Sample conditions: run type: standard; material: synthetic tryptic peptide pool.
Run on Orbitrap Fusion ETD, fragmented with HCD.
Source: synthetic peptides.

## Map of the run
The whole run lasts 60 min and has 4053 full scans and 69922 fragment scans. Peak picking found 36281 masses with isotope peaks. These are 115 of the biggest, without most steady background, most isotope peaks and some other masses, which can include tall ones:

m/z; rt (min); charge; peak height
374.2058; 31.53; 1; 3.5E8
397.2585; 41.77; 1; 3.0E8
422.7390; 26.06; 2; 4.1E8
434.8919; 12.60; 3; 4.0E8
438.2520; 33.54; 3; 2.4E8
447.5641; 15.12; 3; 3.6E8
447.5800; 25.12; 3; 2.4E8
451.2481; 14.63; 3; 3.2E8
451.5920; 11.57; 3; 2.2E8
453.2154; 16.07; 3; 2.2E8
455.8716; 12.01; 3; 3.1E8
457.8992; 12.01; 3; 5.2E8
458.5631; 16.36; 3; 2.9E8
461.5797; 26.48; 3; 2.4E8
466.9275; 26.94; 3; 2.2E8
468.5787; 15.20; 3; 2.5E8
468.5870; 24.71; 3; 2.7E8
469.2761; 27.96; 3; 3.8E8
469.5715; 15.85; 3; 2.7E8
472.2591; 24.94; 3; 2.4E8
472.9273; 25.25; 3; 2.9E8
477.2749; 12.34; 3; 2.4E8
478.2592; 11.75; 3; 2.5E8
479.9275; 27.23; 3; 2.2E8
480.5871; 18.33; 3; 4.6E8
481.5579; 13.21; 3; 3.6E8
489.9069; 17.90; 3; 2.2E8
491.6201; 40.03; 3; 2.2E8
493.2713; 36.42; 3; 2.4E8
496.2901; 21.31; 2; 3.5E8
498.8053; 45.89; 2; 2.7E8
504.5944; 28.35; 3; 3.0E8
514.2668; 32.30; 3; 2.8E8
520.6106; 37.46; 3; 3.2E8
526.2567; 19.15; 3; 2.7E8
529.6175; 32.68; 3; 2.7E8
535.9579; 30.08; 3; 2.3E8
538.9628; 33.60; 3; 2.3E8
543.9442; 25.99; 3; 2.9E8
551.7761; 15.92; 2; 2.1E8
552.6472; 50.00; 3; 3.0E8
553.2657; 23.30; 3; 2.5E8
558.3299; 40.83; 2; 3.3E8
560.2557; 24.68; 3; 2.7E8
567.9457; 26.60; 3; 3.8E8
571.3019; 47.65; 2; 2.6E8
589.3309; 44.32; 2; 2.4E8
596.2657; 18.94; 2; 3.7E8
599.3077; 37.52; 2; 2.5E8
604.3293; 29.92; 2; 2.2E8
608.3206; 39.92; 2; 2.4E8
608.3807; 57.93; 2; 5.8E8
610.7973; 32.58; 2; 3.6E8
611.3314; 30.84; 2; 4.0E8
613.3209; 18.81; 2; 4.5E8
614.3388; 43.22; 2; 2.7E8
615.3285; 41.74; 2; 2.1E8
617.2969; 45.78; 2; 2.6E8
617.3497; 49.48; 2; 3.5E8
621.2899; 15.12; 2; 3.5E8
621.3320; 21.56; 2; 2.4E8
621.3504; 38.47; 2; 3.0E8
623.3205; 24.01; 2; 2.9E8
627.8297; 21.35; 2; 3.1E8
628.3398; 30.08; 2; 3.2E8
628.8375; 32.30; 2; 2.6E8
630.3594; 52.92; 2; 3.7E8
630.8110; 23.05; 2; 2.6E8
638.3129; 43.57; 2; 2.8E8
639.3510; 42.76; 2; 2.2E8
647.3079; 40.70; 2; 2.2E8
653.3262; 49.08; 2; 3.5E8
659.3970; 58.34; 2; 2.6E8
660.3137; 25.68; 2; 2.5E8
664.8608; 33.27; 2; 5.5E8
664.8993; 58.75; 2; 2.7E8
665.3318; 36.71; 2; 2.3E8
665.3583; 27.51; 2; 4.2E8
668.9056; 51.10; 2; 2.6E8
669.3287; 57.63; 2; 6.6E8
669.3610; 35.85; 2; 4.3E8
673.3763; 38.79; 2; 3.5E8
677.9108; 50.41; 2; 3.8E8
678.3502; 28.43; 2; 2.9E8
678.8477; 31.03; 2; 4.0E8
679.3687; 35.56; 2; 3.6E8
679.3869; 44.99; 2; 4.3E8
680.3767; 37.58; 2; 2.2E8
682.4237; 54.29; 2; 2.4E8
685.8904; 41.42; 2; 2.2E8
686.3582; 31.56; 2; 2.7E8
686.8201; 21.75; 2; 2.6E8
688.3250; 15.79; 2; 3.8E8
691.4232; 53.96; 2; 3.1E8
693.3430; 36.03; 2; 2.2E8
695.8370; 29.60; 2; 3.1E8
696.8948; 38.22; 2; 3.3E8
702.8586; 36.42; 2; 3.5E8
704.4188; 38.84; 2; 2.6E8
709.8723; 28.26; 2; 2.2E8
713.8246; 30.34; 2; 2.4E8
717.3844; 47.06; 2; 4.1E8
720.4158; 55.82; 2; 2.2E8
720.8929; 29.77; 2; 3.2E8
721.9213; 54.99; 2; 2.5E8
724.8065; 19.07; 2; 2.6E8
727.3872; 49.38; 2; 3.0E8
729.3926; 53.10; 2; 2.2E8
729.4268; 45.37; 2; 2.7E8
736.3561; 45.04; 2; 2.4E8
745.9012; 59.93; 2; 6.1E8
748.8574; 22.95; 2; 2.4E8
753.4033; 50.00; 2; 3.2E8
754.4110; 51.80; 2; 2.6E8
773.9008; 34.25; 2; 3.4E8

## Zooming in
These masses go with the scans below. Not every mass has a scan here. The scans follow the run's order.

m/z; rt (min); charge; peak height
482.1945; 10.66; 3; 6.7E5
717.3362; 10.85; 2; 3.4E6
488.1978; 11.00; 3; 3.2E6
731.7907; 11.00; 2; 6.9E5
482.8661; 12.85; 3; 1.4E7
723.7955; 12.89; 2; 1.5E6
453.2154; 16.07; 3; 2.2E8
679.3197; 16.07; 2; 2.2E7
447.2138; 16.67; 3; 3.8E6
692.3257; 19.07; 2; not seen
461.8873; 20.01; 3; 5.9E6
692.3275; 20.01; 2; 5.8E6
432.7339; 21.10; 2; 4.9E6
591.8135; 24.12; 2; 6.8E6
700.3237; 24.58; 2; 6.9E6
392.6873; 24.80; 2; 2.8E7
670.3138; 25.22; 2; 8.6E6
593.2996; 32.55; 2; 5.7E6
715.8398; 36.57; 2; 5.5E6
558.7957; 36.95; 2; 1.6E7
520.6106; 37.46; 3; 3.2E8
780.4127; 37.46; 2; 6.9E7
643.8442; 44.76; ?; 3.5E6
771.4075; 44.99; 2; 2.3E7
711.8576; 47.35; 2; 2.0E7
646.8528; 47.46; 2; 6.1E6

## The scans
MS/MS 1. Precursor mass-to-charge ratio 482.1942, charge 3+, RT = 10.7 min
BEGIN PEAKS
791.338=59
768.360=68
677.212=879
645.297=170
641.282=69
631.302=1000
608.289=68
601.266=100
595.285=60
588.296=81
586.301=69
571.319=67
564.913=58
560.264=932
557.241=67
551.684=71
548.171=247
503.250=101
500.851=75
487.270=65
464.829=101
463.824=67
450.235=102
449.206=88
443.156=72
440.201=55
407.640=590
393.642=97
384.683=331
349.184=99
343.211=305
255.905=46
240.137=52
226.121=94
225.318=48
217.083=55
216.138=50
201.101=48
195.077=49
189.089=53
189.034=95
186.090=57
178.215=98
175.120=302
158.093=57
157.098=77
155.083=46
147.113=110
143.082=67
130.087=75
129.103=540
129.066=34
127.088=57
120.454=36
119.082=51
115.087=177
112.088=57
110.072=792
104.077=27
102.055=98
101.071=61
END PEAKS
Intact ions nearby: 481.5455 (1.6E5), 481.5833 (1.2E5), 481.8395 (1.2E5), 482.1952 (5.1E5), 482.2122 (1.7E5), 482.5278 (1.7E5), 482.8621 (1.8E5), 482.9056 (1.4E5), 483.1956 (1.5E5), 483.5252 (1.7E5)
Call: M(ox)D(-h2o)SSEEHAGC(cam)PAR
Estimated confidence: about even, 45%
Runners-up: M(ox)DS(-h2o)SEEHAGC(cam)PAR, less likely, 30%; M(ox)DSS(-h2o)EEHAGC(cam)PAR, less likely, 5%; M(ox)DSSEE(-h2o)HAGC(cam)PAR, less likely, 5%; something unlisted, less likely, 15%
Peak assignments, assuming the first: y1 = 175.120, y3 = 343.211, y5 = 560.264, y6 = 631.302, y7 = 768.360, y7^2 = 384.683, y8^2 = 449.206, y10^2 = 557.241, b5 = 548.171, b6 = 677.212, b7^2 = 407.640, b8^2 = 443.156, b10^2 = 551.684, y1-NH3 = 158.093, y8-H2O^2 = 440.201, AG-CO internal = 101.071, AG internal = 129.066, SE-CO internal = 189.089, SE internal = 217.083, imm(E) = 102.055, imm(H) = 110.072, imm(R-NH3) = 112.088

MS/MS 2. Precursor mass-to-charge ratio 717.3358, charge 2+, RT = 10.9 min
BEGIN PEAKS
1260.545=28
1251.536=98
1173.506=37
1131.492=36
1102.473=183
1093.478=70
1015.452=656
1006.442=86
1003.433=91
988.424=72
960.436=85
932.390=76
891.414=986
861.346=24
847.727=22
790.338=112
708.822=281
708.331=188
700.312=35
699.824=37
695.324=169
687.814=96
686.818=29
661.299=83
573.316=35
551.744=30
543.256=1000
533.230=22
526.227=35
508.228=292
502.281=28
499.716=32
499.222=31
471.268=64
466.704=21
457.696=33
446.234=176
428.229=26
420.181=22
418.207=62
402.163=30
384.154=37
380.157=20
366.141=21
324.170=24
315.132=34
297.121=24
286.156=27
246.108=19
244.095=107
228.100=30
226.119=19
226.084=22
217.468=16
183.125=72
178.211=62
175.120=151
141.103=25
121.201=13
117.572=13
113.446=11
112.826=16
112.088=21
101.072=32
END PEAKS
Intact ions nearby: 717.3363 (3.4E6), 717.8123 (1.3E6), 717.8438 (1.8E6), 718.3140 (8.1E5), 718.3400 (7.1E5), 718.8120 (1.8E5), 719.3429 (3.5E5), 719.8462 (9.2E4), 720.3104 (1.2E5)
Call: none found
Part of the spectrum fits: SSSASPQEQDQDR [z=2] - y1 = 175.120, y3 = 418.207, y4 = 533.230, y5 = 661.299, y6 = 790.338, y8 = 1015.452, y9 = 1102.473, y10 = 1173.506, y11 = 1260.545

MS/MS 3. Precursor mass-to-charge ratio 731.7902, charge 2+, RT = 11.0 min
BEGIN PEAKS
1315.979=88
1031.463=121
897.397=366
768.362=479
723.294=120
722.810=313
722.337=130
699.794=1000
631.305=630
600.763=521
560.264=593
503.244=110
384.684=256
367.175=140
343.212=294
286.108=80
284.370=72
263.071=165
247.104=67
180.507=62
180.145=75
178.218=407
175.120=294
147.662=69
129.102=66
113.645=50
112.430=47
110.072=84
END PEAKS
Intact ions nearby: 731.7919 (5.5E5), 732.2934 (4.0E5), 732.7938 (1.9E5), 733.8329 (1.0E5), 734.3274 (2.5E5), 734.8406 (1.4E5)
Call: M(ox)DSSEEHAGC(cam)PAR
Estimated confidence: almost certain, 99%
Peak assignments: y1 = 175.120, y3 = 343.212, y4 = 503.244, y5 = 560.264, y6 = 631.305, y7 = 768.362, y7^2 = 384.684, y8 = 897.397, y11^2 = 600.763, b2 = 263.071, b3-CH4SO = 286.108, precursor-CH4SO^2 = 699.794, imm(H) = 110.072

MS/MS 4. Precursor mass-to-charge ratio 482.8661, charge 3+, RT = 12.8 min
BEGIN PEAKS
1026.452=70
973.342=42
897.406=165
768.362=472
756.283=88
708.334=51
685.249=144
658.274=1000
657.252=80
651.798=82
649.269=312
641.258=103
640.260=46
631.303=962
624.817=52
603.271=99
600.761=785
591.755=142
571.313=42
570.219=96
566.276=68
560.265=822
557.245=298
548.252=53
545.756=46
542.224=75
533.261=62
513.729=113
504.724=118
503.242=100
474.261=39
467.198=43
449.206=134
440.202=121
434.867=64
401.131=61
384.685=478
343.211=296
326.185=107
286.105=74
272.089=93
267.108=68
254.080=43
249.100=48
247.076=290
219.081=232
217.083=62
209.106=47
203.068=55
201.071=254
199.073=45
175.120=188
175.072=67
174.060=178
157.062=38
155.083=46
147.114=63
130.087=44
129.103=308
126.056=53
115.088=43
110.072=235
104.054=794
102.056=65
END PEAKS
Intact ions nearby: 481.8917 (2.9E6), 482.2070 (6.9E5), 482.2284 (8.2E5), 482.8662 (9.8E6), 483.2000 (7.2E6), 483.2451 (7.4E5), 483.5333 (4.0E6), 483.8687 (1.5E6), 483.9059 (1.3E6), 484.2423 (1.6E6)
Relative to scan 3, this peptide measures about 15.99 Da lighter. Shared peaks include that scan's y3, y4, y5, y6, y7, y7^2, y8 and y11^2. Moved by the same mass: scan 3's b2 to 247.076.
Call: MDSSEEHAGC(cam)PAR
Estimated confidence: almost certain, 99%
Peak assignments: y1 = 175.120, y3 = 343.211, y4 = 503.242, y5 = 560.265, y6 = 631.303, y7 = 768.362, y7^2 = 384.685, y8 = 897.406, y8^2 = 449.206, y9 = 1026.452, y9^2 = 513.729, y10^2 = 557.245, y11^2 = 600.761, y12^2 = 658.274, b2 = 247.076, y3-NH3 = 326.185, y8-H2O^2 = 440.202, y9-H2O^2 = 504.724, y11-H2O^2 = 591.755, y12-H2O^2 = 649.269, a2 = 219.081, SS-H2O internal = 157.062, SS internal = 175.072, SE-H2O internal = 199.073, DS internal = 203.068, HA internal = 209.106, SE internal = 217.083, EH-H2O internal = 249.100, EH internal = 267.108, EEHA internal = 467.198, imm(E) = 102.056, imm(M) = 104.054, imm(H) = 110.072

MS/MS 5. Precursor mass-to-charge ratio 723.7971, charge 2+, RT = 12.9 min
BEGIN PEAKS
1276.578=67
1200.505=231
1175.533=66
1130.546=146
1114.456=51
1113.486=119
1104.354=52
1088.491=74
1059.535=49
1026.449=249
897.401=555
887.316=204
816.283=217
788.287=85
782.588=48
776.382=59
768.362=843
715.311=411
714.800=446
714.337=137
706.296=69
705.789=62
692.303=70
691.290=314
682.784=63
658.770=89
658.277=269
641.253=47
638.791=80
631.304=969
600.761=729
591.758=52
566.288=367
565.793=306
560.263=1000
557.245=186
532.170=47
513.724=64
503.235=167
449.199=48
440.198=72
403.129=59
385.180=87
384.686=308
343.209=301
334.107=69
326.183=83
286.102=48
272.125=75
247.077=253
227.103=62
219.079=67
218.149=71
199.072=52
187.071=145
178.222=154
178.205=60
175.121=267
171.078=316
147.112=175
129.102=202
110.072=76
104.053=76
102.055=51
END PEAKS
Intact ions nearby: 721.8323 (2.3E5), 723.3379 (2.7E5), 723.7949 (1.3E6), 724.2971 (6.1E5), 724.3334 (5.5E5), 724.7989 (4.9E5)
The same neutral mass as scan 4, in a different charge state and at about the same time. Shared peaks include scan 4's y7^2, y8, y8^2, y9, y9^2, y10^2, y11^2 and y12^2.
Call: MDSSEEHAGC(cam)PAR
Estimated confidence: almost certain, 99%
Peak assignments: y1 = 175.121, y3 = 343.209, y4 = 503.235, y5 = 560.263, y6 = 631.304, y7 = 768.362, y7^2 = 384.686, y8 = 897.401, y8^2 = 449.199, y9 = 1026.449, y9^2 = 513.724, y10 = 1113.486, y10^2 = 557.245, y11 = 1200.505, y11^2 = 600.761, y12^2 = 658.277, b2 = 247.077, b3 = 334.107, b7 = 816.283, b8 = 887.316, b10 = 1104.354, y3-NH3 = 326.183, y8-H2O^2 = 440.198, y11-H2O^2 = 591.758, b4-H2O = 403.129, b5-H2O = 532.170, a2 = 219.079, a7 = 788.287, precursor-H2O^2 = 714.800, imm(E) = 102.055, imm(M) = 104.053, imm(H) = 110.072, y7^2+i = 385.180, y12^2+i = 658.770, precursor-H2O^2+i = 715.311

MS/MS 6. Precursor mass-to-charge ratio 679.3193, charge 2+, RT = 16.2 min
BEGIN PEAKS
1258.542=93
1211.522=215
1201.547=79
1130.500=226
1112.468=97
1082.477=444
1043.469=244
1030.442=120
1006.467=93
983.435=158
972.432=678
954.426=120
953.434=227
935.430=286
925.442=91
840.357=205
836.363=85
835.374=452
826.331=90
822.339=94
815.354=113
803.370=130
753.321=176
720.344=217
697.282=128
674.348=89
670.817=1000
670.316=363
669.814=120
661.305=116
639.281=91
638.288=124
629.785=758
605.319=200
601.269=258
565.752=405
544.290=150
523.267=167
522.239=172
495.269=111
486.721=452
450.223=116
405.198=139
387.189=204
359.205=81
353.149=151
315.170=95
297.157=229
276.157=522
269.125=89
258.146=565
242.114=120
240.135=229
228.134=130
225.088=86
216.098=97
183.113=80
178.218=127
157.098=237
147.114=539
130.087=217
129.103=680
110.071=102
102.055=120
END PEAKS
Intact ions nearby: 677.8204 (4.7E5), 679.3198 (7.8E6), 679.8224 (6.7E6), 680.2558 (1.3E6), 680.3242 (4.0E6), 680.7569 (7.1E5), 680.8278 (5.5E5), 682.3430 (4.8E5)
Call: VGASAHDDSLEEK
Estimated confidence: almost certain, 99%
Peak assignments: y1 = 147.114, y2 = 276.157, y3 = 405.198, y5 = 605.319, y6 = 720.344, y7 = 835.374, y8 = 972.432, y8^2 = 486.721, y9 = 1043.469, y9^2 = 522.239, y10 = 1130.500, y10^2 = 565.752, y11 = 1201.547, y11^2 = 601.269, y12 = 1258.542, y12^2 = 629.785, b2 = 157.098, b3 = 228.134, b4 = 315.170, b6 = 523.267, b7 = 638.288, b8 = 753.321, b9 = 840.357, b10 = 953.434, b11 = 1082.477, b12 = 1211.522, y1-NH3 = 130.087, y2-H2O = 258.146, y3-H2O = 387.189, y8-H2O = 954.426, b4-H2O = 297.157, b9-H2O = 822.339, b10-H2O = 935.430, a2 = 129.103, a6 = 495.269, a10 = 925.442, precursor-H2O^2 = 670.316, GAS internal = 216.098, imm(E) = 102.055, imm(H) = 110.071, b7+i = 639.281, y7+i = 836.363

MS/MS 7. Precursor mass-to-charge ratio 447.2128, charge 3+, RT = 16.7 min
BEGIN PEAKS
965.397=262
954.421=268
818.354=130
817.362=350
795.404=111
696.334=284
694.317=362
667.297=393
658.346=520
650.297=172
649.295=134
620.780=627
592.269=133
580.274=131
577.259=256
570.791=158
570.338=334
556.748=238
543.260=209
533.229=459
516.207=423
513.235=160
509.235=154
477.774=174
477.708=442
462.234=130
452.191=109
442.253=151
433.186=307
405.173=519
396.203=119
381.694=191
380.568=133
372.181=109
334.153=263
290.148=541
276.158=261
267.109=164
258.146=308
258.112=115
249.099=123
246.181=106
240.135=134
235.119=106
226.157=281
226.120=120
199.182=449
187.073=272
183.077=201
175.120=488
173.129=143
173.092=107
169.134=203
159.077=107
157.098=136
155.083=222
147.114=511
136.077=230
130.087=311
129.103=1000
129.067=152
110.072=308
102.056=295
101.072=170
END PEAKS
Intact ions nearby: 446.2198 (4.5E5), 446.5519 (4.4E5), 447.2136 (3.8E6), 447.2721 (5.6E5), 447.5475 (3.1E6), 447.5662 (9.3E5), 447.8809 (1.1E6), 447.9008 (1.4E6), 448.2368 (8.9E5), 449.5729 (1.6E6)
Call: VGASAHD(-h2o)DSLEEK
Estimated confidence: less likely, 25%
Runners-up: VGASAHDD(-h2o)SLEEK, less likely, 25%; VGASAHDDS(-h2o)LEEK, less likely, 15%; VGASAHDDSLE(-h2o)EK, less likely, 10%; something unlisted, less likely, 25%
Peak assignments, assuming the first: y1 = 147.114, y2 = 276.158, y7 = 817.362, y8 = 954.421, y9^2 = 513.235, y10^2 = 556.748, y11^2 = 592.269, y12^2 = 620.780, b2 = 157.098, y1-NH3 = 130.087, y2-H2O = 258.146, a2 = 129.103, LEE internal = 372.181, imm(E) = 102.056, imm(H) = 110.072, y7+i = 818.354

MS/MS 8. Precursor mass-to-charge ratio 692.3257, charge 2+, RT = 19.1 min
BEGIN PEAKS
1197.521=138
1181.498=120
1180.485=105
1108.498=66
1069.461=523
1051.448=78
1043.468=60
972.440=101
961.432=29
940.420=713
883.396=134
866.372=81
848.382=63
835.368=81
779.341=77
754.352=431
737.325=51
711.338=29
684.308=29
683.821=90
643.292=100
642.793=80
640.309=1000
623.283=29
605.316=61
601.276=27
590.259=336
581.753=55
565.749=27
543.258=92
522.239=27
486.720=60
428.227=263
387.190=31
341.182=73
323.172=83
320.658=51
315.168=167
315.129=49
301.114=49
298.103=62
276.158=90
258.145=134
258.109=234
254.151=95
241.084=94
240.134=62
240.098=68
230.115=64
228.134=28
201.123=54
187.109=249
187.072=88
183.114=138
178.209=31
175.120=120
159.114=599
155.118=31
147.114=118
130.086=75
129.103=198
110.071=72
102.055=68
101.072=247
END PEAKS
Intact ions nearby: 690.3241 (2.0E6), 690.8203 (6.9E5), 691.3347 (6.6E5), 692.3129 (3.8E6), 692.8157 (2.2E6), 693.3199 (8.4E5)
Call: (+26)-VGASAHDDSLEEK
Estimated confidence: about even, 40%
Runners-up: something unlisted, about even, 60%
Peak assignments: y1 = 147.114, y2 = 276.158, y5 = 605.316, y7 = 835.368, y8 = 972.440, y8^2 = 486.720, y9 = 1043.468, y9^2 = 522.239, y10^2 = 565.749, y11^2 = 601.276, b2 = 183.114, b3 = 254.151, b4 = 341.182, b8 = 779.341, b9 = 866.372, b11 = 1108.498, y1-H2O = 129.103, y1-NH3 = 130.086, y2-H2O = 258.145, y3-H2O = 387.190, b4-H2O = 323.172, b10-H2O = 961.432, a2 = 155.118, precursor-NH3^2 = 683.821, ASA internal = 230.115, imm(E) = 102.055, imm(H) = 110.071

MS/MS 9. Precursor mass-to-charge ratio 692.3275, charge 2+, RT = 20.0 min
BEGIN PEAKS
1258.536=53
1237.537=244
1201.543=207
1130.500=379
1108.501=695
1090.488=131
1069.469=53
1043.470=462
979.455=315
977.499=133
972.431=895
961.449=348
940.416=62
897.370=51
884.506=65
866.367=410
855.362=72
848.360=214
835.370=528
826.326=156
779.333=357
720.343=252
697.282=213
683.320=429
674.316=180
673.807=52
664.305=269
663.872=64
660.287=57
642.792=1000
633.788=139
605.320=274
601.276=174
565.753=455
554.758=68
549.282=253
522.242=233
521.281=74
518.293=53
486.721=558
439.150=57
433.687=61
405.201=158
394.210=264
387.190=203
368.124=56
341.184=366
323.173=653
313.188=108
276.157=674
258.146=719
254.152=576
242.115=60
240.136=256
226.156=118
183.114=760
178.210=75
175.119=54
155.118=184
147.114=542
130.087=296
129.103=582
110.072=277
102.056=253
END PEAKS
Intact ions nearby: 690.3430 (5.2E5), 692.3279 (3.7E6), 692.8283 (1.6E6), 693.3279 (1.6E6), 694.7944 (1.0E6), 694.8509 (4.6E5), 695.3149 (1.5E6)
Relative to scan 6, this peptide measures about 26.02 Da heavier. Shared peaks include scan 6's y8, y8^2, y9, y9^2, y10, y10^2, y11 and y11^2. Moved by the same mass: scan 6's b2 to 183.114, b3 to 254.152, b4 to 341.184, b6 to 549.282, b7 to 664.305.
Call: (+26)-VGASAHDDSLEEK
Estimated confidence: more likely than not, 70%
Runners-up: something unlisted, less likely, 30%
Peak assignments: y1 = 147.114, y2 = 276.157, y3 = 405.201, y4 = 518.293, y5 = 605.320, y6 = 720.343, y7 = 835.370, y8 = 972.431, y8^2 = 486.721, y9 = 1043.470, y9^2 = 522.242, y10 = 1130.500, y10^2 = 565.753, y11 = 1201.543, y11^2 = 601.276, b2 = 183.114, b3 = 254.152, b4 = 341.184, b6 = 549.282, b7 = 664.305, b8 = 779.333, b9 = 866.367, b9^2 = 433.687, b10 = 979.455, b11 = 1108.501, b11^2 = 554.758, b12 = 1237.537, y1-H2O = 129.103, y1-NH3 = 130.087, y2-H2O = 258.146, y3-H2O = 387.190, b4-H2O = 323.173, b5-H2O = 394.210, b9-H2O = 848.360, b10-H2O = 961.449, b11-H2O = 1090.488, a2 = 155.118, a3 = 226.156, a4 = 313.188, a6 = 521.281, precursor-H2O^2 = 683.320, HDD internal = 368.124, imm(E) = 102.056, imm(H) = 110.072

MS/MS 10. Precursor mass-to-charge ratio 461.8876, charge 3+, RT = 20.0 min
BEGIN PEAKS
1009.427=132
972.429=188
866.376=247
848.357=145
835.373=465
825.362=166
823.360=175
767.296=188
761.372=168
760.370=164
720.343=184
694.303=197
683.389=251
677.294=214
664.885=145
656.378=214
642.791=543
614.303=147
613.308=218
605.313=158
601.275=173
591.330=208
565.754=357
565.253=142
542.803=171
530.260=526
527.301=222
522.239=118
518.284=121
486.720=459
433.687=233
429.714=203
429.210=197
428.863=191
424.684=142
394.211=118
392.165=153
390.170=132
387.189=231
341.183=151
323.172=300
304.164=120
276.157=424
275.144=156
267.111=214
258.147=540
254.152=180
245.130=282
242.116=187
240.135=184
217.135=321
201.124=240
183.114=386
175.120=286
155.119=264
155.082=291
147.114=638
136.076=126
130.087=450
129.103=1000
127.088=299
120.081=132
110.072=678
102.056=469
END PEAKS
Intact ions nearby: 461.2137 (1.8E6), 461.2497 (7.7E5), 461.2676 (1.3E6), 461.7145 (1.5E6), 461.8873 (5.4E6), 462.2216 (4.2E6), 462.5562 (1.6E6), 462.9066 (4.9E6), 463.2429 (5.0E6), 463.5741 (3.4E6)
Relative to scan 6, this peptide measures about 26.02 Da heavier. Recurring here: that scan's y5, y6, y7, y8, y8^2, y9^2, y10^2 and y11^2. Moved by the same mass: scan 6's b2 to 183.114, b3 to 254.152, b4 to 341.183, b9 to 866.376.
Call: (+26)-VGASAHDDSLEEK
Estimated confidence: more likely than not, 75%
Runners-up: something unlisted, less likely, 25%
Peak assignments: y1 = 147.114, y2 = 276.157, y4 = 518.284, y5 = 605.313, y6 = 720.343, y7 = 835.373, y8 = 972.429, y8^2 = 486.720, y9^2 = 522.239, y10^2 = 565.754, y11^2 = 601.275, b2 = 183.114, b3 = 254.152, b4 = 341.183, b6^2 = 275.144, b8^2 = 390.170, b9 = 866.376, b9^2 = 433.687, y1-H2O = 129.103, y1-NH3 = 130.087, y2-H2O = 258.147, y3-H2O = 387.189, b4-H2O = 323.172, b5-H2O = 394.211, b9-H2O = 848.357, b9-H2O^2 = 424.684, a2 = 155.119, SL internal = 201.124, imm(E) = 102.056, imm(H) = 110.072

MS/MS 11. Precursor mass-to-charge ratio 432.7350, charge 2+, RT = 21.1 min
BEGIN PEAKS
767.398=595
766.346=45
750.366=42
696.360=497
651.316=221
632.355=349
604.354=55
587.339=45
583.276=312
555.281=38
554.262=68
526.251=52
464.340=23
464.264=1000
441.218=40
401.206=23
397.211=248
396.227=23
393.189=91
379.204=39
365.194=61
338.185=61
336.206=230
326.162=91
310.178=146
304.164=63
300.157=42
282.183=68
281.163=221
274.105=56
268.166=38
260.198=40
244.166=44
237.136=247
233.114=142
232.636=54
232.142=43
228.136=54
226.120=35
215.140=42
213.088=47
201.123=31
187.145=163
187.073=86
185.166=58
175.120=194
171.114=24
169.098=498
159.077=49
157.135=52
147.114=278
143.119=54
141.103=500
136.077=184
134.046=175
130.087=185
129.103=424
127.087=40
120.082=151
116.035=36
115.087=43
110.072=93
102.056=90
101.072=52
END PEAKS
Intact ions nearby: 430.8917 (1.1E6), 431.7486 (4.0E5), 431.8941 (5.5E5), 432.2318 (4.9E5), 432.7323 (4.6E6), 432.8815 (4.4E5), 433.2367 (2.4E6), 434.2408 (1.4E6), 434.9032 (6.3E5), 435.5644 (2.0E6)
Call: VHVQPAVD
Estimated confidence: almost certain, 99%
Peak assignments: y1 = 134.046, y2 = 233.114, y4 = 401.206, b2 = 237.136, b3 = 336.206, b4 = 464.264, b4^2 = 232.636, b5^2 = 281.163, b6 = 632.355, y1-H2O = 116.035, a6 = 604.354, PAV internal = 268.166, HVQ internal = 365.194, VQPA internal = 396.227, imm(Q) = 101.072, imm(H) = 110.072

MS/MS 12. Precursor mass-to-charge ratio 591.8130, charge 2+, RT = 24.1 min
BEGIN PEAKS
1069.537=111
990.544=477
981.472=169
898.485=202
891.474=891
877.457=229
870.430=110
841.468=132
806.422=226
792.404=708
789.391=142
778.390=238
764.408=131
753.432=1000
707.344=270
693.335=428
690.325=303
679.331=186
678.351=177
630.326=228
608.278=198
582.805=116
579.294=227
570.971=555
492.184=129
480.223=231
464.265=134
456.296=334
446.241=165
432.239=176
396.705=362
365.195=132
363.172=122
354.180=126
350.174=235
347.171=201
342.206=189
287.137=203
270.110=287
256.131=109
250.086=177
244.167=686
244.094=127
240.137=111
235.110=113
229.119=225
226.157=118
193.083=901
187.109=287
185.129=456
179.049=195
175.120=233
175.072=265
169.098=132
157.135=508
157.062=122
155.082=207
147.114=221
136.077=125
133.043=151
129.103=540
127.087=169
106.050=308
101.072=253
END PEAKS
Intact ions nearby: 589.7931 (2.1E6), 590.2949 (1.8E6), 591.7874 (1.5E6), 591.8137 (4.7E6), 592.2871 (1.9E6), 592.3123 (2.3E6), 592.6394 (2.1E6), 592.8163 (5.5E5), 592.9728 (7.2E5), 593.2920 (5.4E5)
Call: LAQDGAHVVVSS
Estimated confidence: almost certain, 99%
Peak assignments: y1 = 106.050, y2 = 193.083, y9 = 870.430, y11 = 1069.537, b2 = 185.129, b7 = 693.335, b7^2 = 347.171, b8 = 792.404, b8^2 = 396.705, b9 = 891.474, b9^2 = 446.241, b10 = 990.544, y2-H2O = 175.072, y10-NH3 = 981.472, a2 = 157.135, a8 = 764.408, precursor-H2O^2 = 582.805, DGA internal = 244.094, GAHV internal = 365.195, imm(Q) = 101.072

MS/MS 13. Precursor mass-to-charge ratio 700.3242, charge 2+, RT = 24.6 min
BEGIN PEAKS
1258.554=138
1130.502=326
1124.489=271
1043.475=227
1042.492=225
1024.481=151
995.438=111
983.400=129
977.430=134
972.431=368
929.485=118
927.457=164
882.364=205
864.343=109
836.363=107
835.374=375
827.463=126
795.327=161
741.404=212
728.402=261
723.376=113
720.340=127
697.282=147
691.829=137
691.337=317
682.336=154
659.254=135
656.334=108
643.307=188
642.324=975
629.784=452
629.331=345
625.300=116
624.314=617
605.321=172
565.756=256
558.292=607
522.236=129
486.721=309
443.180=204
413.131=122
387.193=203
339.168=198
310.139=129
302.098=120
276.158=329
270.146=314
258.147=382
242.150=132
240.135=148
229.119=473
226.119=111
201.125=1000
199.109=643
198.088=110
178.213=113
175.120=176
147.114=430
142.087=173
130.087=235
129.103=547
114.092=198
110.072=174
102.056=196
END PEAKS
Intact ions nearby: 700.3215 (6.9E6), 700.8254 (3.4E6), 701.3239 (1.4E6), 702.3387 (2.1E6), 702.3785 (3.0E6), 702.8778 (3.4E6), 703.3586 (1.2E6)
Relative to scan 6, this peptide measures about 42.01 Da heavier. The peaks in common include scan 6's y8, y8^2, y9, y9^2, y10, y10^2, y12 and y12^2. Moved by the same mass: scan 6's b2 to 199.109, b3 to 270.146, b8 to 795.327, b9 to 882.364, b10 to 995.438.
Call: (ac)-VGASAHDDSLEEK
Estimated confidence: more likely than not, 80%
Runners-up: something unlisted, less likely, 20%
Peak assignments: y1 = 147.114, y2 = 276.158, y5 = 605.321, y6 = 720.340, y7 = 835.374, y8 = 972.431, y8^2 = 486.721, y9 = 1043.475, y9^2 = 522.236, y10 = 1130.502, y10^2 = 565.756, y12 = 1258.554, y12^2 = 629.784, b1 = 142.087, b2 = 199.109, b3 = 270.146, b8 = 795.327, b9 = 882.364, b10 = 995.438, b11 = 1124.489, y1-H2O = 129.103, y1-NH3 = 130.087, y2-H2O = 258.147, y3-H2O = 387.193, b4-H2O = 339.168, b9-H2O = 864.343, b10-H2O = 977.430, a1 = 114.092, a3 = 242.150, SL internal = 201.125, imm(E) = 102.056, imm(H) = 110.072

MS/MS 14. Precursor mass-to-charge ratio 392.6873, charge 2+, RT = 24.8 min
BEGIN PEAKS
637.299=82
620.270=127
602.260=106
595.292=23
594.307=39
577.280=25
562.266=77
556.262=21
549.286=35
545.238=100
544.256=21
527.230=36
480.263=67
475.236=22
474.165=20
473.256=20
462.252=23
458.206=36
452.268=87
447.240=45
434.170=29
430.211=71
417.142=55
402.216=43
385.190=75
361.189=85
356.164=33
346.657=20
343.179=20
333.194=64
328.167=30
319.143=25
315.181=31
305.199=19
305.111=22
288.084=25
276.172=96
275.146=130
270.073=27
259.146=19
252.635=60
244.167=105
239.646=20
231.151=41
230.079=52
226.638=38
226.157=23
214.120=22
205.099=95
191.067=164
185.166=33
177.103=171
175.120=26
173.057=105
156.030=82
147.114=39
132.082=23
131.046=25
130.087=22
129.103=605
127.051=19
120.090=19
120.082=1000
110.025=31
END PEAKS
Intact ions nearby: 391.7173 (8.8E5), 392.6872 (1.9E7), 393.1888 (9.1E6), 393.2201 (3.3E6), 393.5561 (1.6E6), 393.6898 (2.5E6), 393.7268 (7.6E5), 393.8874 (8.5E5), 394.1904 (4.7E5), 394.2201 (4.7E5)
Call: FKGFNDG
Estimated confidence: almost certain, 99%
Peak assignments: y2 = 191.067, y3 = 305.111, y6 = 637.299, b2 = 276.172, b3 = 333.194, b4 = 480.263, b5 = 594.307, y2-H2O = 173.057, y3-NH3 = 288.084, y4-H2O = 434.170, y6-NH3 = 620.270, b2-NH3 = 259.146, b3-H2O = 315.181, b4-H2O = 462.252, b5-NH3 = 577.280, b6-NH3^2 = 346.657, a3 = 305.199, a4 = 452.268, GF-CO internal = 177.103, GF internal = 205.099, ND internal = 230.079, GFN internal = 319.143, KGFN internal = 447.240, imm(F) = 120.082

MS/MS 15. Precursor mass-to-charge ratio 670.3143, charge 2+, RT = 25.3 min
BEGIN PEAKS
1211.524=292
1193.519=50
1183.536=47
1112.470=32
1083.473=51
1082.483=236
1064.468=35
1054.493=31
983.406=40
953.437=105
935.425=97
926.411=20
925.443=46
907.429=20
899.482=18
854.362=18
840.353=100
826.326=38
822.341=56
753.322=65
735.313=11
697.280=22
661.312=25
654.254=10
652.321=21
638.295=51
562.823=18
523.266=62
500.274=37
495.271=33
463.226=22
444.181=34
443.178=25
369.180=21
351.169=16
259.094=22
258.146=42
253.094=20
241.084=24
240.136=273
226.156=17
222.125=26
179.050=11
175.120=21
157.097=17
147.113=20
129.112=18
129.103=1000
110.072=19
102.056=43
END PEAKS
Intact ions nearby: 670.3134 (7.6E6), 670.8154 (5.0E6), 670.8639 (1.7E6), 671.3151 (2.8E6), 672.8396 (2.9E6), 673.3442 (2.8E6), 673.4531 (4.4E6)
Against scan 6, the neutral mass is about 18.01 Da lighter. Recurring here: that scan's b2, b6, b7, b8, b9, b10, b11 and y1. Shifted by that mass: scan 6's b12 to 1193.519, y2 to 258.146, y11 to 1183.536.
Call: VGASAHDDSLEE(-h2o)K
Estimated confidence: highly likely, 90%
Peak assignments: y1 = 147.113, y2 = 258.146, y4 = 500.274, y11 = 1183.536, b2 = 157.097, b6 = 523.266, b7 = 638.295, b8 = 753.322, b9 = 840.353, b10 = 953.437, b11 = 1082.483, b12 = 1193.519, y2-H2O = 240.136, y3-H2O = 369.180, b8-H2O = 735.313, b9-H2O = 822.341, b10-H2O = 935.425, b11-H2O = 1064.468, a2 = 129.103, a6 = 495.271, a10 = 925.443, a11 = 1054.493, precursor-H2O^2 = 661.312, EE(-h2o) internal = 241.084, HD internal = 253.094, imm(E) = 102.056, imm(H) = 110.072, b11+i = 1083.473

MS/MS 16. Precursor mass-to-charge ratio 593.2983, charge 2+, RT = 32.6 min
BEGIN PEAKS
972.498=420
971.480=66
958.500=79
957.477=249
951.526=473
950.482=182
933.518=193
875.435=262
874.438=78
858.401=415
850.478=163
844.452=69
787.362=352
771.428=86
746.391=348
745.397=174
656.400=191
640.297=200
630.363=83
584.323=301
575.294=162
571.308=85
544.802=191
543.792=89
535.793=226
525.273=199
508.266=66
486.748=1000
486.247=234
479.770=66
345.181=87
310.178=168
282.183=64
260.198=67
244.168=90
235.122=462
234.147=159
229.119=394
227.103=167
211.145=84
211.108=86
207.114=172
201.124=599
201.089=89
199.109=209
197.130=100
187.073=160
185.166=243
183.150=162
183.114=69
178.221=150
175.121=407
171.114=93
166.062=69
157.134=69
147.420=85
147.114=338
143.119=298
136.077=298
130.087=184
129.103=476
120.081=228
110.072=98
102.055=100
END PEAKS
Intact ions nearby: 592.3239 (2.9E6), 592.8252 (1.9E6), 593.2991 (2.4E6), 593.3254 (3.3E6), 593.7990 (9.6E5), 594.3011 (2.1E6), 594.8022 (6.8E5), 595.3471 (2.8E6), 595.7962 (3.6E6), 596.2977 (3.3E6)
Call: EVVAFDYQSK
Estimated confidence: almost certain, 99%
Peak assignments: y1 = 147.114, y2 = 234.147, y4 = 525.273, y5 = 640.297, y6 = 787.362, y7 = 858.401, y8 = 957.477, b2 = 229.119, y1-H2O = 129.103, y1-NH3 = 130.087, y3-NH3 = 345.181, b2-H2O = 211.108, b3-H2O = 310.178, a1 = 102.055, a2 = 201.124, imm(F) = 120.081, imm(Y) = 136.077

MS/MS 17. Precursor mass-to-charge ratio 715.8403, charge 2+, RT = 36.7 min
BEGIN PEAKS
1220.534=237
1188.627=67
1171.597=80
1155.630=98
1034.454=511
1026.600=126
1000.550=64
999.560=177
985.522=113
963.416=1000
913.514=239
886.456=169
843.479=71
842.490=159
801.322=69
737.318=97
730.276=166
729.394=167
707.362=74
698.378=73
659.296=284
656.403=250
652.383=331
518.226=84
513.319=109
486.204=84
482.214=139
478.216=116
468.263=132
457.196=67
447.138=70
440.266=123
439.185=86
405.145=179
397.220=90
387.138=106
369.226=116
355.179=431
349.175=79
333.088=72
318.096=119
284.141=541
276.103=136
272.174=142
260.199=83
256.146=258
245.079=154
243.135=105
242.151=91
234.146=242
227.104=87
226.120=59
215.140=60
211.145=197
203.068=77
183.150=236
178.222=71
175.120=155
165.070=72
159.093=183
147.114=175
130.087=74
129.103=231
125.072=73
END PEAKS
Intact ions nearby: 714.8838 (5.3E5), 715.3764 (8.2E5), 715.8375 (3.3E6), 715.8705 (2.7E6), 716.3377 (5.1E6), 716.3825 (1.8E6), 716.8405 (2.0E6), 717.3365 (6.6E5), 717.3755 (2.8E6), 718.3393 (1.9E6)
Call: PWIAPEC(cam)VEDSK
Estimated confidence: almost certain, 99%
Peak assignments: y1 = 147.114, y2 = 234.146, y3 = 349.175, y4 = 478.216, y6 = 737.318, y8 = 963.416, y8^2 = 482.214, y9 = 1034.454, b2 = 284.141, b4 = 468.263, y1-H2O = 129.103, y1-NH3 = 130.087, a2 = 256.146, a4 = 440.266, PEC(cam) internal = 387.138, PEC(cam)V internal = 486.204, PEC(cam)VED internal = 730.276, imm(W) = 159.093

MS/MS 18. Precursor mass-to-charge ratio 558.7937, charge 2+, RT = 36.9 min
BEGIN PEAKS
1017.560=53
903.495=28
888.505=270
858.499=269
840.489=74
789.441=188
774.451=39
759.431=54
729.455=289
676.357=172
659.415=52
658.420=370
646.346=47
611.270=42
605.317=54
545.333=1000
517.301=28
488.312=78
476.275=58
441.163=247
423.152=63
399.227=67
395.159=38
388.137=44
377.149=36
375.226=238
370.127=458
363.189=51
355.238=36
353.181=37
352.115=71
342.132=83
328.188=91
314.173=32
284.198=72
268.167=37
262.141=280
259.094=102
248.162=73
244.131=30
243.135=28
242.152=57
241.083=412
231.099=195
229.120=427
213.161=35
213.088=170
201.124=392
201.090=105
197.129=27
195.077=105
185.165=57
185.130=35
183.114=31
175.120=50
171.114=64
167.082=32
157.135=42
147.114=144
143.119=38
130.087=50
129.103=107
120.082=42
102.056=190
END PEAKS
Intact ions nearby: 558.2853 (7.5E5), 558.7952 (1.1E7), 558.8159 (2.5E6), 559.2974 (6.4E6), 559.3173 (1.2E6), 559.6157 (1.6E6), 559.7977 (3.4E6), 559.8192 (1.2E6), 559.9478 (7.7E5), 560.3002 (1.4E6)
Call: EEEAIGLLDK
Estimated confidence: highly likely, 90%
Peak assignments: y1 = 147.114, y2 = 262.141, y3 = 375.226, y4 = 488.312, y5 = 545.333, y6 = 658.420, y7 = 729.455, y8 = 858.499, b2 = 259.094, b3 = 388.137, y1-H2O = 129.103, y1-NH3 = 130.087, y2-H2O = 244.131, y8-H2O = 840.489, b2-H2O = 241.083, b3-H2O = 370.127, b4-H2O = 441.163, b6-H2O = 611.270, a1 = 102.056, a2 = 231.099, IG-CO internal = 143.119, AI-CO internal = 157.135, IG internal = 171.114, AI internal = 185.130, EA internal = 201.090, LD-CO internal = 201.124, LD internal = 229.120, AIG internal = 242.152, IGL internal = 284.198, EAI internal = 314.173, AIGL internal = 355.238, GLLD internal = 399.227, y6+i = 659.415

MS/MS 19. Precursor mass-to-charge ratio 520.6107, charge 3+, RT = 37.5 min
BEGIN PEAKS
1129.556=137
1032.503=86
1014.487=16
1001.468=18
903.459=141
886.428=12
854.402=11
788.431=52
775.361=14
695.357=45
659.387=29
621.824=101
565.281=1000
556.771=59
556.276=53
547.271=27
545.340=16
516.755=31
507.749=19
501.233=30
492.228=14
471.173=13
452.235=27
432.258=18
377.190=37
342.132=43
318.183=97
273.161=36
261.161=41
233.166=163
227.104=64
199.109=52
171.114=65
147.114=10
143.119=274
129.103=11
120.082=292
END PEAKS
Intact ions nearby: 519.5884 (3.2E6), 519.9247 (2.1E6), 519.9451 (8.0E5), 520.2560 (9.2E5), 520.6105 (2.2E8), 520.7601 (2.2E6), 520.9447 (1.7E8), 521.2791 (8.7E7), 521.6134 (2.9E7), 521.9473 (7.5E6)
Call: GLFLPEDENLREK
Estimated confidence: almost certain, 99%
Peak assignments: y1 = 147.114, y3 = 432.258, y4 = 545.340, y5 = 659.387, y6 = 788.431, y7 = 903.459, y7^2 = 452.235, y8 = 1032.503, y8^2 = 516.755, y9 = 1129.556, y9^2 = 565.281, y10^2 = 621.824, y11^2 = 695.357, b2 = 171.114, b3 = 318.183, y1-H2O = 129.103, y7-NH3 = 886.428, y8-H2O = 1014.487, y8-H2O^2 = 507.749, y9-H2O^2 = 556.276, y9-NH3^2 = 556.771, a2 = 143.119, PE-CO internal = 199.109, PE internal = 227.104, LF-CO internal = 233.166, LF internal = 261.161, PED internal = 342.132, PEDE internal = 471.173, imm(F) = 120.082

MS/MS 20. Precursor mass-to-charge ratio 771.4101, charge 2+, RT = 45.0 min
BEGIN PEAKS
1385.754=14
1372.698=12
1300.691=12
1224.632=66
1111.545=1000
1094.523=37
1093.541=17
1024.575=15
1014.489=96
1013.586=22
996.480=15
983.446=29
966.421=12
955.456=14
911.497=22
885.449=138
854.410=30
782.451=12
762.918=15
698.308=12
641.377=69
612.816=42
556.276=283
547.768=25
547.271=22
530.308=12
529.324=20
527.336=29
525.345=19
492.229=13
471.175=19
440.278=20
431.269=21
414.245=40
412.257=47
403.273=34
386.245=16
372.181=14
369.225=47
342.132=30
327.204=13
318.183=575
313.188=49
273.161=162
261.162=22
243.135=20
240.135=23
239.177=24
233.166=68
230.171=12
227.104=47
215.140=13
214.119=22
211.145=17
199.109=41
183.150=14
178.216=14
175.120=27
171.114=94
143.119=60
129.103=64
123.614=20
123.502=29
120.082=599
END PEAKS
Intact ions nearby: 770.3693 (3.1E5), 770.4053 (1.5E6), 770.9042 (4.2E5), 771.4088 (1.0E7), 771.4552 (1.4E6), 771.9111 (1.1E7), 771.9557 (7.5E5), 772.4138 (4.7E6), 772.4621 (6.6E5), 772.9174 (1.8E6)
Relative to scan 19, the neutral mass is about 18.00 Da lighter. The peaks in common include that scan's b2 and b3. Shifted by that mass: scan 19's y3 to 414.245, y4 to 527.336, y5 to 641.377, y7 to 885.449, y8 to 1014.489.
Call: GLFLPEDENLRE(-h2o)K
Estimated confidence: more likely than not, 70%
Runners-up: something unlisted, less likely, 30%
Peak assignments: y3 = 414.245, y4 = 527.336, y5 = 641.377, y7 = 885.449, y8 = 1014.489, y9 = 1111.545, y9^2 = 556.276, y10 = 1224.632, y10^2 = 612.816, b2 = 171.114, b3 = 318.183, b4 = 431.269, y1-H2O = 129.103, y2-H2O = 240.135, y8-H2O = 996.480, y9-H2O = 1093.541, y9-NH3 = 1094.523, y9-H2O^2 = 547.271, y9-NH3^2 = 547.768, a2 = 143.119, a4 = 403.273, LP-CO internal = 183.150, PE-CO internal = 199.109, LP internal = 211.145, PE internal = 227.104, LF-CO internal = 233.166, LF internal = 261.162, PED internal = 342.132, PEDE internal = 471.175, PEDENL internal = 698.308, imm(F) = 120.082

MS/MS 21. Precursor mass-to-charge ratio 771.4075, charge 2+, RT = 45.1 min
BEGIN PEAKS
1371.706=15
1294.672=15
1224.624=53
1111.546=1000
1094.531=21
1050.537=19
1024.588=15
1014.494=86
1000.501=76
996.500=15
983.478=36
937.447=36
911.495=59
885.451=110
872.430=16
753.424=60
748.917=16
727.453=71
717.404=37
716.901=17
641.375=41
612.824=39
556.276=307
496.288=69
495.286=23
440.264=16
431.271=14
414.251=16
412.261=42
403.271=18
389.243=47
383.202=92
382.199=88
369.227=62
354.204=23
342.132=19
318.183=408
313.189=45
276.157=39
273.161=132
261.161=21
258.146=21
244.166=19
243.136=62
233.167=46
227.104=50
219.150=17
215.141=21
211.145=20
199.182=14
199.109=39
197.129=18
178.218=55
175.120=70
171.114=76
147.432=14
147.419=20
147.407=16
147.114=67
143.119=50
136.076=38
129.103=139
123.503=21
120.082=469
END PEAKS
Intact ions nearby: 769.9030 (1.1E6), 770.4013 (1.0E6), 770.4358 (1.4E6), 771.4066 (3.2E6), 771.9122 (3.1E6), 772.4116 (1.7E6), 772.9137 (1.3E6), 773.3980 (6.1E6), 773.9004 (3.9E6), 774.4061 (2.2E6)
Compared with scan 19, the neutral mass is about 18.01 Da lighter. The peaks in common include that scan's b2, b3 and y1. Shifted by that mass: that scan's y3 to 414.251, y5 to 641.375, y7 to 885.451, y8 to 1014.494, y9 to 1111.546.
Call: GLFLPEDENLRE(-h2o)K
Estimated confidence: about even, 60%
Runners-up: GLFLPED(-h2o)ENLREK, less likely, 5%; GLFLPEDE(-h2o)NLREK, less likely, 5%; something unlisted, less likely, 30%
Peak assignments, assuming the first: y1 = 147.114, y2 = 258.146, y3 = 414.251, y5 = 641.375, y7 = 885.451, y8 = 1014.494, y9 = 1111.546, y9^2 = 556.276, y10 = 1224.624, y10^2 = 612.824, y11 = 1371.706, b2 = 171.114, b3 = 318.183, b4 = 431.271, y1-H2O = 129.103, y9-NH3 = 1094.531, a2 = 143.119, a4 = 403.271, PE-CO internal = 199.109, LP internal = 211.145, PE internal = 227.104, LF-CO internal = 233.167, LF internal = 261.161, PED internal = 342.132, imm(F) = 120.082

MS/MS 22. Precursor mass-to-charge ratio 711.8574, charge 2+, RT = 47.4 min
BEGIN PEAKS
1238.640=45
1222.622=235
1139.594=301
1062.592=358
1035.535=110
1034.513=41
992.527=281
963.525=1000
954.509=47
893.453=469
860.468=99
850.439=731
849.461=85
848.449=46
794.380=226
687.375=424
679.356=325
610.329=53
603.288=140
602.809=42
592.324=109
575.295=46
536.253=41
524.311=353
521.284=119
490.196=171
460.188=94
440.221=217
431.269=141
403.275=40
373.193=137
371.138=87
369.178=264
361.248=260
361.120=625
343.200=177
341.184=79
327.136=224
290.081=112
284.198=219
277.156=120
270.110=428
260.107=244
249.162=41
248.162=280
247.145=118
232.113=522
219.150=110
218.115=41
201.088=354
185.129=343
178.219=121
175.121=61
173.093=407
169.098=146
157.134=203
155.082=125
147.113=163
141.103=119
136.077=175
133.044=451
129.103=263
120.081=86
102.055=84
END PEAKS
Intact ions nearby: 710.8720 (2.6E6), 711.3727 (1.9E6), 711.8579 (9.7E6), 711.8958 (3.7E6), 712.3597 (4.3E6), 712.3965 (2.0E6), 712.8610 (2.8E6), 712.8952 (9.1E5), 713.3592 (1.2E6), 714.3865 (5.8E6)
Call: AEC(cam)VLYYYLTK
Estimated confidence: almost certain, 99%
Peak assignments: y1 = 147.113, y2 = 248.162, y3 = 361.248, y4 = 524.311, y5 = 687.375, y6 = 850.439, y7 = 963.525, y8 = 1062.592, y9 = 1222.622, b2 = 201.088, b3 = 361.120, b4 = 460.188, y1-H2O = 129.103, y9-H2O^2 = 602.809, a2 = 173.093, C(cam)V-CO internal = 232.113, LY-CO internal = 249.162, C(cam)V internal = 260.107, LY internal = 277.156, EC(cam) internal = 290.081, YY internal = 327.136, C(cam)VL internal = 373.193, LYY internal = 440.221, YYY internal = 490.196, C(cam)VLY internal = 536.253, LYYY internal = 603.288, imm(E) = 102.055, imm(C(cam)) = 133.044, imm(Y) = 136.077

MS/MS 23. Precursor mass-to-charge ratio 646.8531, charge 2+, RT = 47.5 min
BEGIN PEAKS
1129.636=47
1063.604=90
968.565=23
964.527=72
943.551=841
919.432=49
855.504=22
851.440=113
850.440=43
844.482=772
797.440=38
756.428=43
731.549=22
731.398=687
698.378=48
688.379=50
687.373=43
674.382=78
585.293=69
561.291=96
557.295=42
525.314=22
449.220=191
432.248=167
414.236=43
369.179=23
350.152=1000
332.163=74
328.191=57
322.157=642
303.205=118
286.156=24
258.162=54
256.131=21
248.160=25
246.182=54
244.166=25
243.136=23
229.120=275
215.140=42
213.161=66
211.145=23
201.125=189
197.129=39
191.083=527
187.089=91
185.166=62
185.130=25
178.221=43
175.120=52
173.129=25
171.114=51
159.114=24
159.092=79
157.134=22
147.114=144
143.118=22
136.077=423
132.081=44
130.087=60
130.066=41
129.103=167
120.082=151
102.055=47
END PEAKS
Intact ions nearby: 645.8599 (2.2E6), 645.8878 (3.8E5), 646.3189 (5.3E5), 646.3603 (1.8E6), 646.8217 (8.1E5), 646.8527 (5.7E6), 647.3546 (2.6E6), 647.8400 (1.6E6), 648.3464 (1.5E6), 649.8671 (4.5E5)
Call: YWVIGLEEGVK
Estimated confidence: almost certain, 99%
Peak assignments: y1 = 147.114, y2 = 246.182, y3 = 303.205, y4 = 432.248, y5 = 561.291, y6 = 674.382, y7 = 731.398, y8 = 844.482, y9 = 943.551, y10 = 1129.636, b2 = 350.152, b3 = 449.220, y1-H2O = 129.103, y1-NH3 = 130.087, y4-H2O = 414.236, a2 = 322.157, IG-CO internal = 143.118, IG internal = 171.114, VI-CO internal = 185.166, VI internal = 213.161, LE-CO internal = 215.140, LE internal = 243.136, WV-CO internal = 258.162, WV internal = 286.156, imm(E) = 102.055, imm(Y) = 136.077, imm(W) = 159.092

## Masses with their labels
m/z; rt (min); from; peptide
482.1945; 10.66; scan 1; M(ox)D(-h2o)SSEEHAGC(cam)PAR (site uncertain)
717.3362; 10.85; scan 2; no label
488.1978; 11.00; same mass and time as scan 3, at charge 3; M(ox)DSSEEHAGC(cam)PAR
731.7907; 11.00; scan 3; M(ox)DSSEEHAGC(cam)PAR
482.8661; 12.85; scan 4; MDSSEEHAGC(cam)PAR
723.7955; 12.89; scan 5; MDSSEEHAGC(cam)PAR
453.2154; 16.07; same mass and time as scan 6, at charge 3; VGASAHDDSLEEK
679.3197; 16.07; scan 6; VGASAHDDSLEEK
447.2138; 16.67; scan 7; VGASAHD(-h2o)DSLEEK (only a guess)
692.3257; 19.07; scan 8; (+26)-VGASAHDDSLEEK (only a guess)
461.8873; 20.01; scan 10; (+26)-VGASAHDDSLEEK (uncertain)
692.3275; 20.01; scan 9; (+26)-VGASAHDDSLEEK (uncertain)
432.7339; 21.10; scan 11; VHVQPAVD
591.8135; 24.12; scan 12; LAQDGAHVVVSS
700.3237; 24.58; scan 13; (ac)-VGASAHDDSLEEK (uncertain)
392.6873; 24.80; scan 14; FKGFNDG
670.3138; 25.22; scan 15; VGASAHDDSLEE(-h2o)K
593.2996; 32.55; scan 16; EVVAFDYQSK
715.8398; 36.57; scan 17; PWIAPEC(cam)VEDSK
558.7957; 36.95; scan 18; EEEAIGLLDK
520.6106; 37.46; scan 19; GLFLPEDENLREK
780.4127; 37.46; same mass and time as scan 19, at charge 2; GLFLPEDENLREK
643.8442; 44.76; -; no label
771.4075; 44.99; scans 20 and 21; GLFLPEDENLRE(-h2o)K (uncertain)
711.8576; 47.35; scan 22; AEC(cam)VLYYYLTK
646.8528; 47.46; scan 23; YWVIGLEEGVK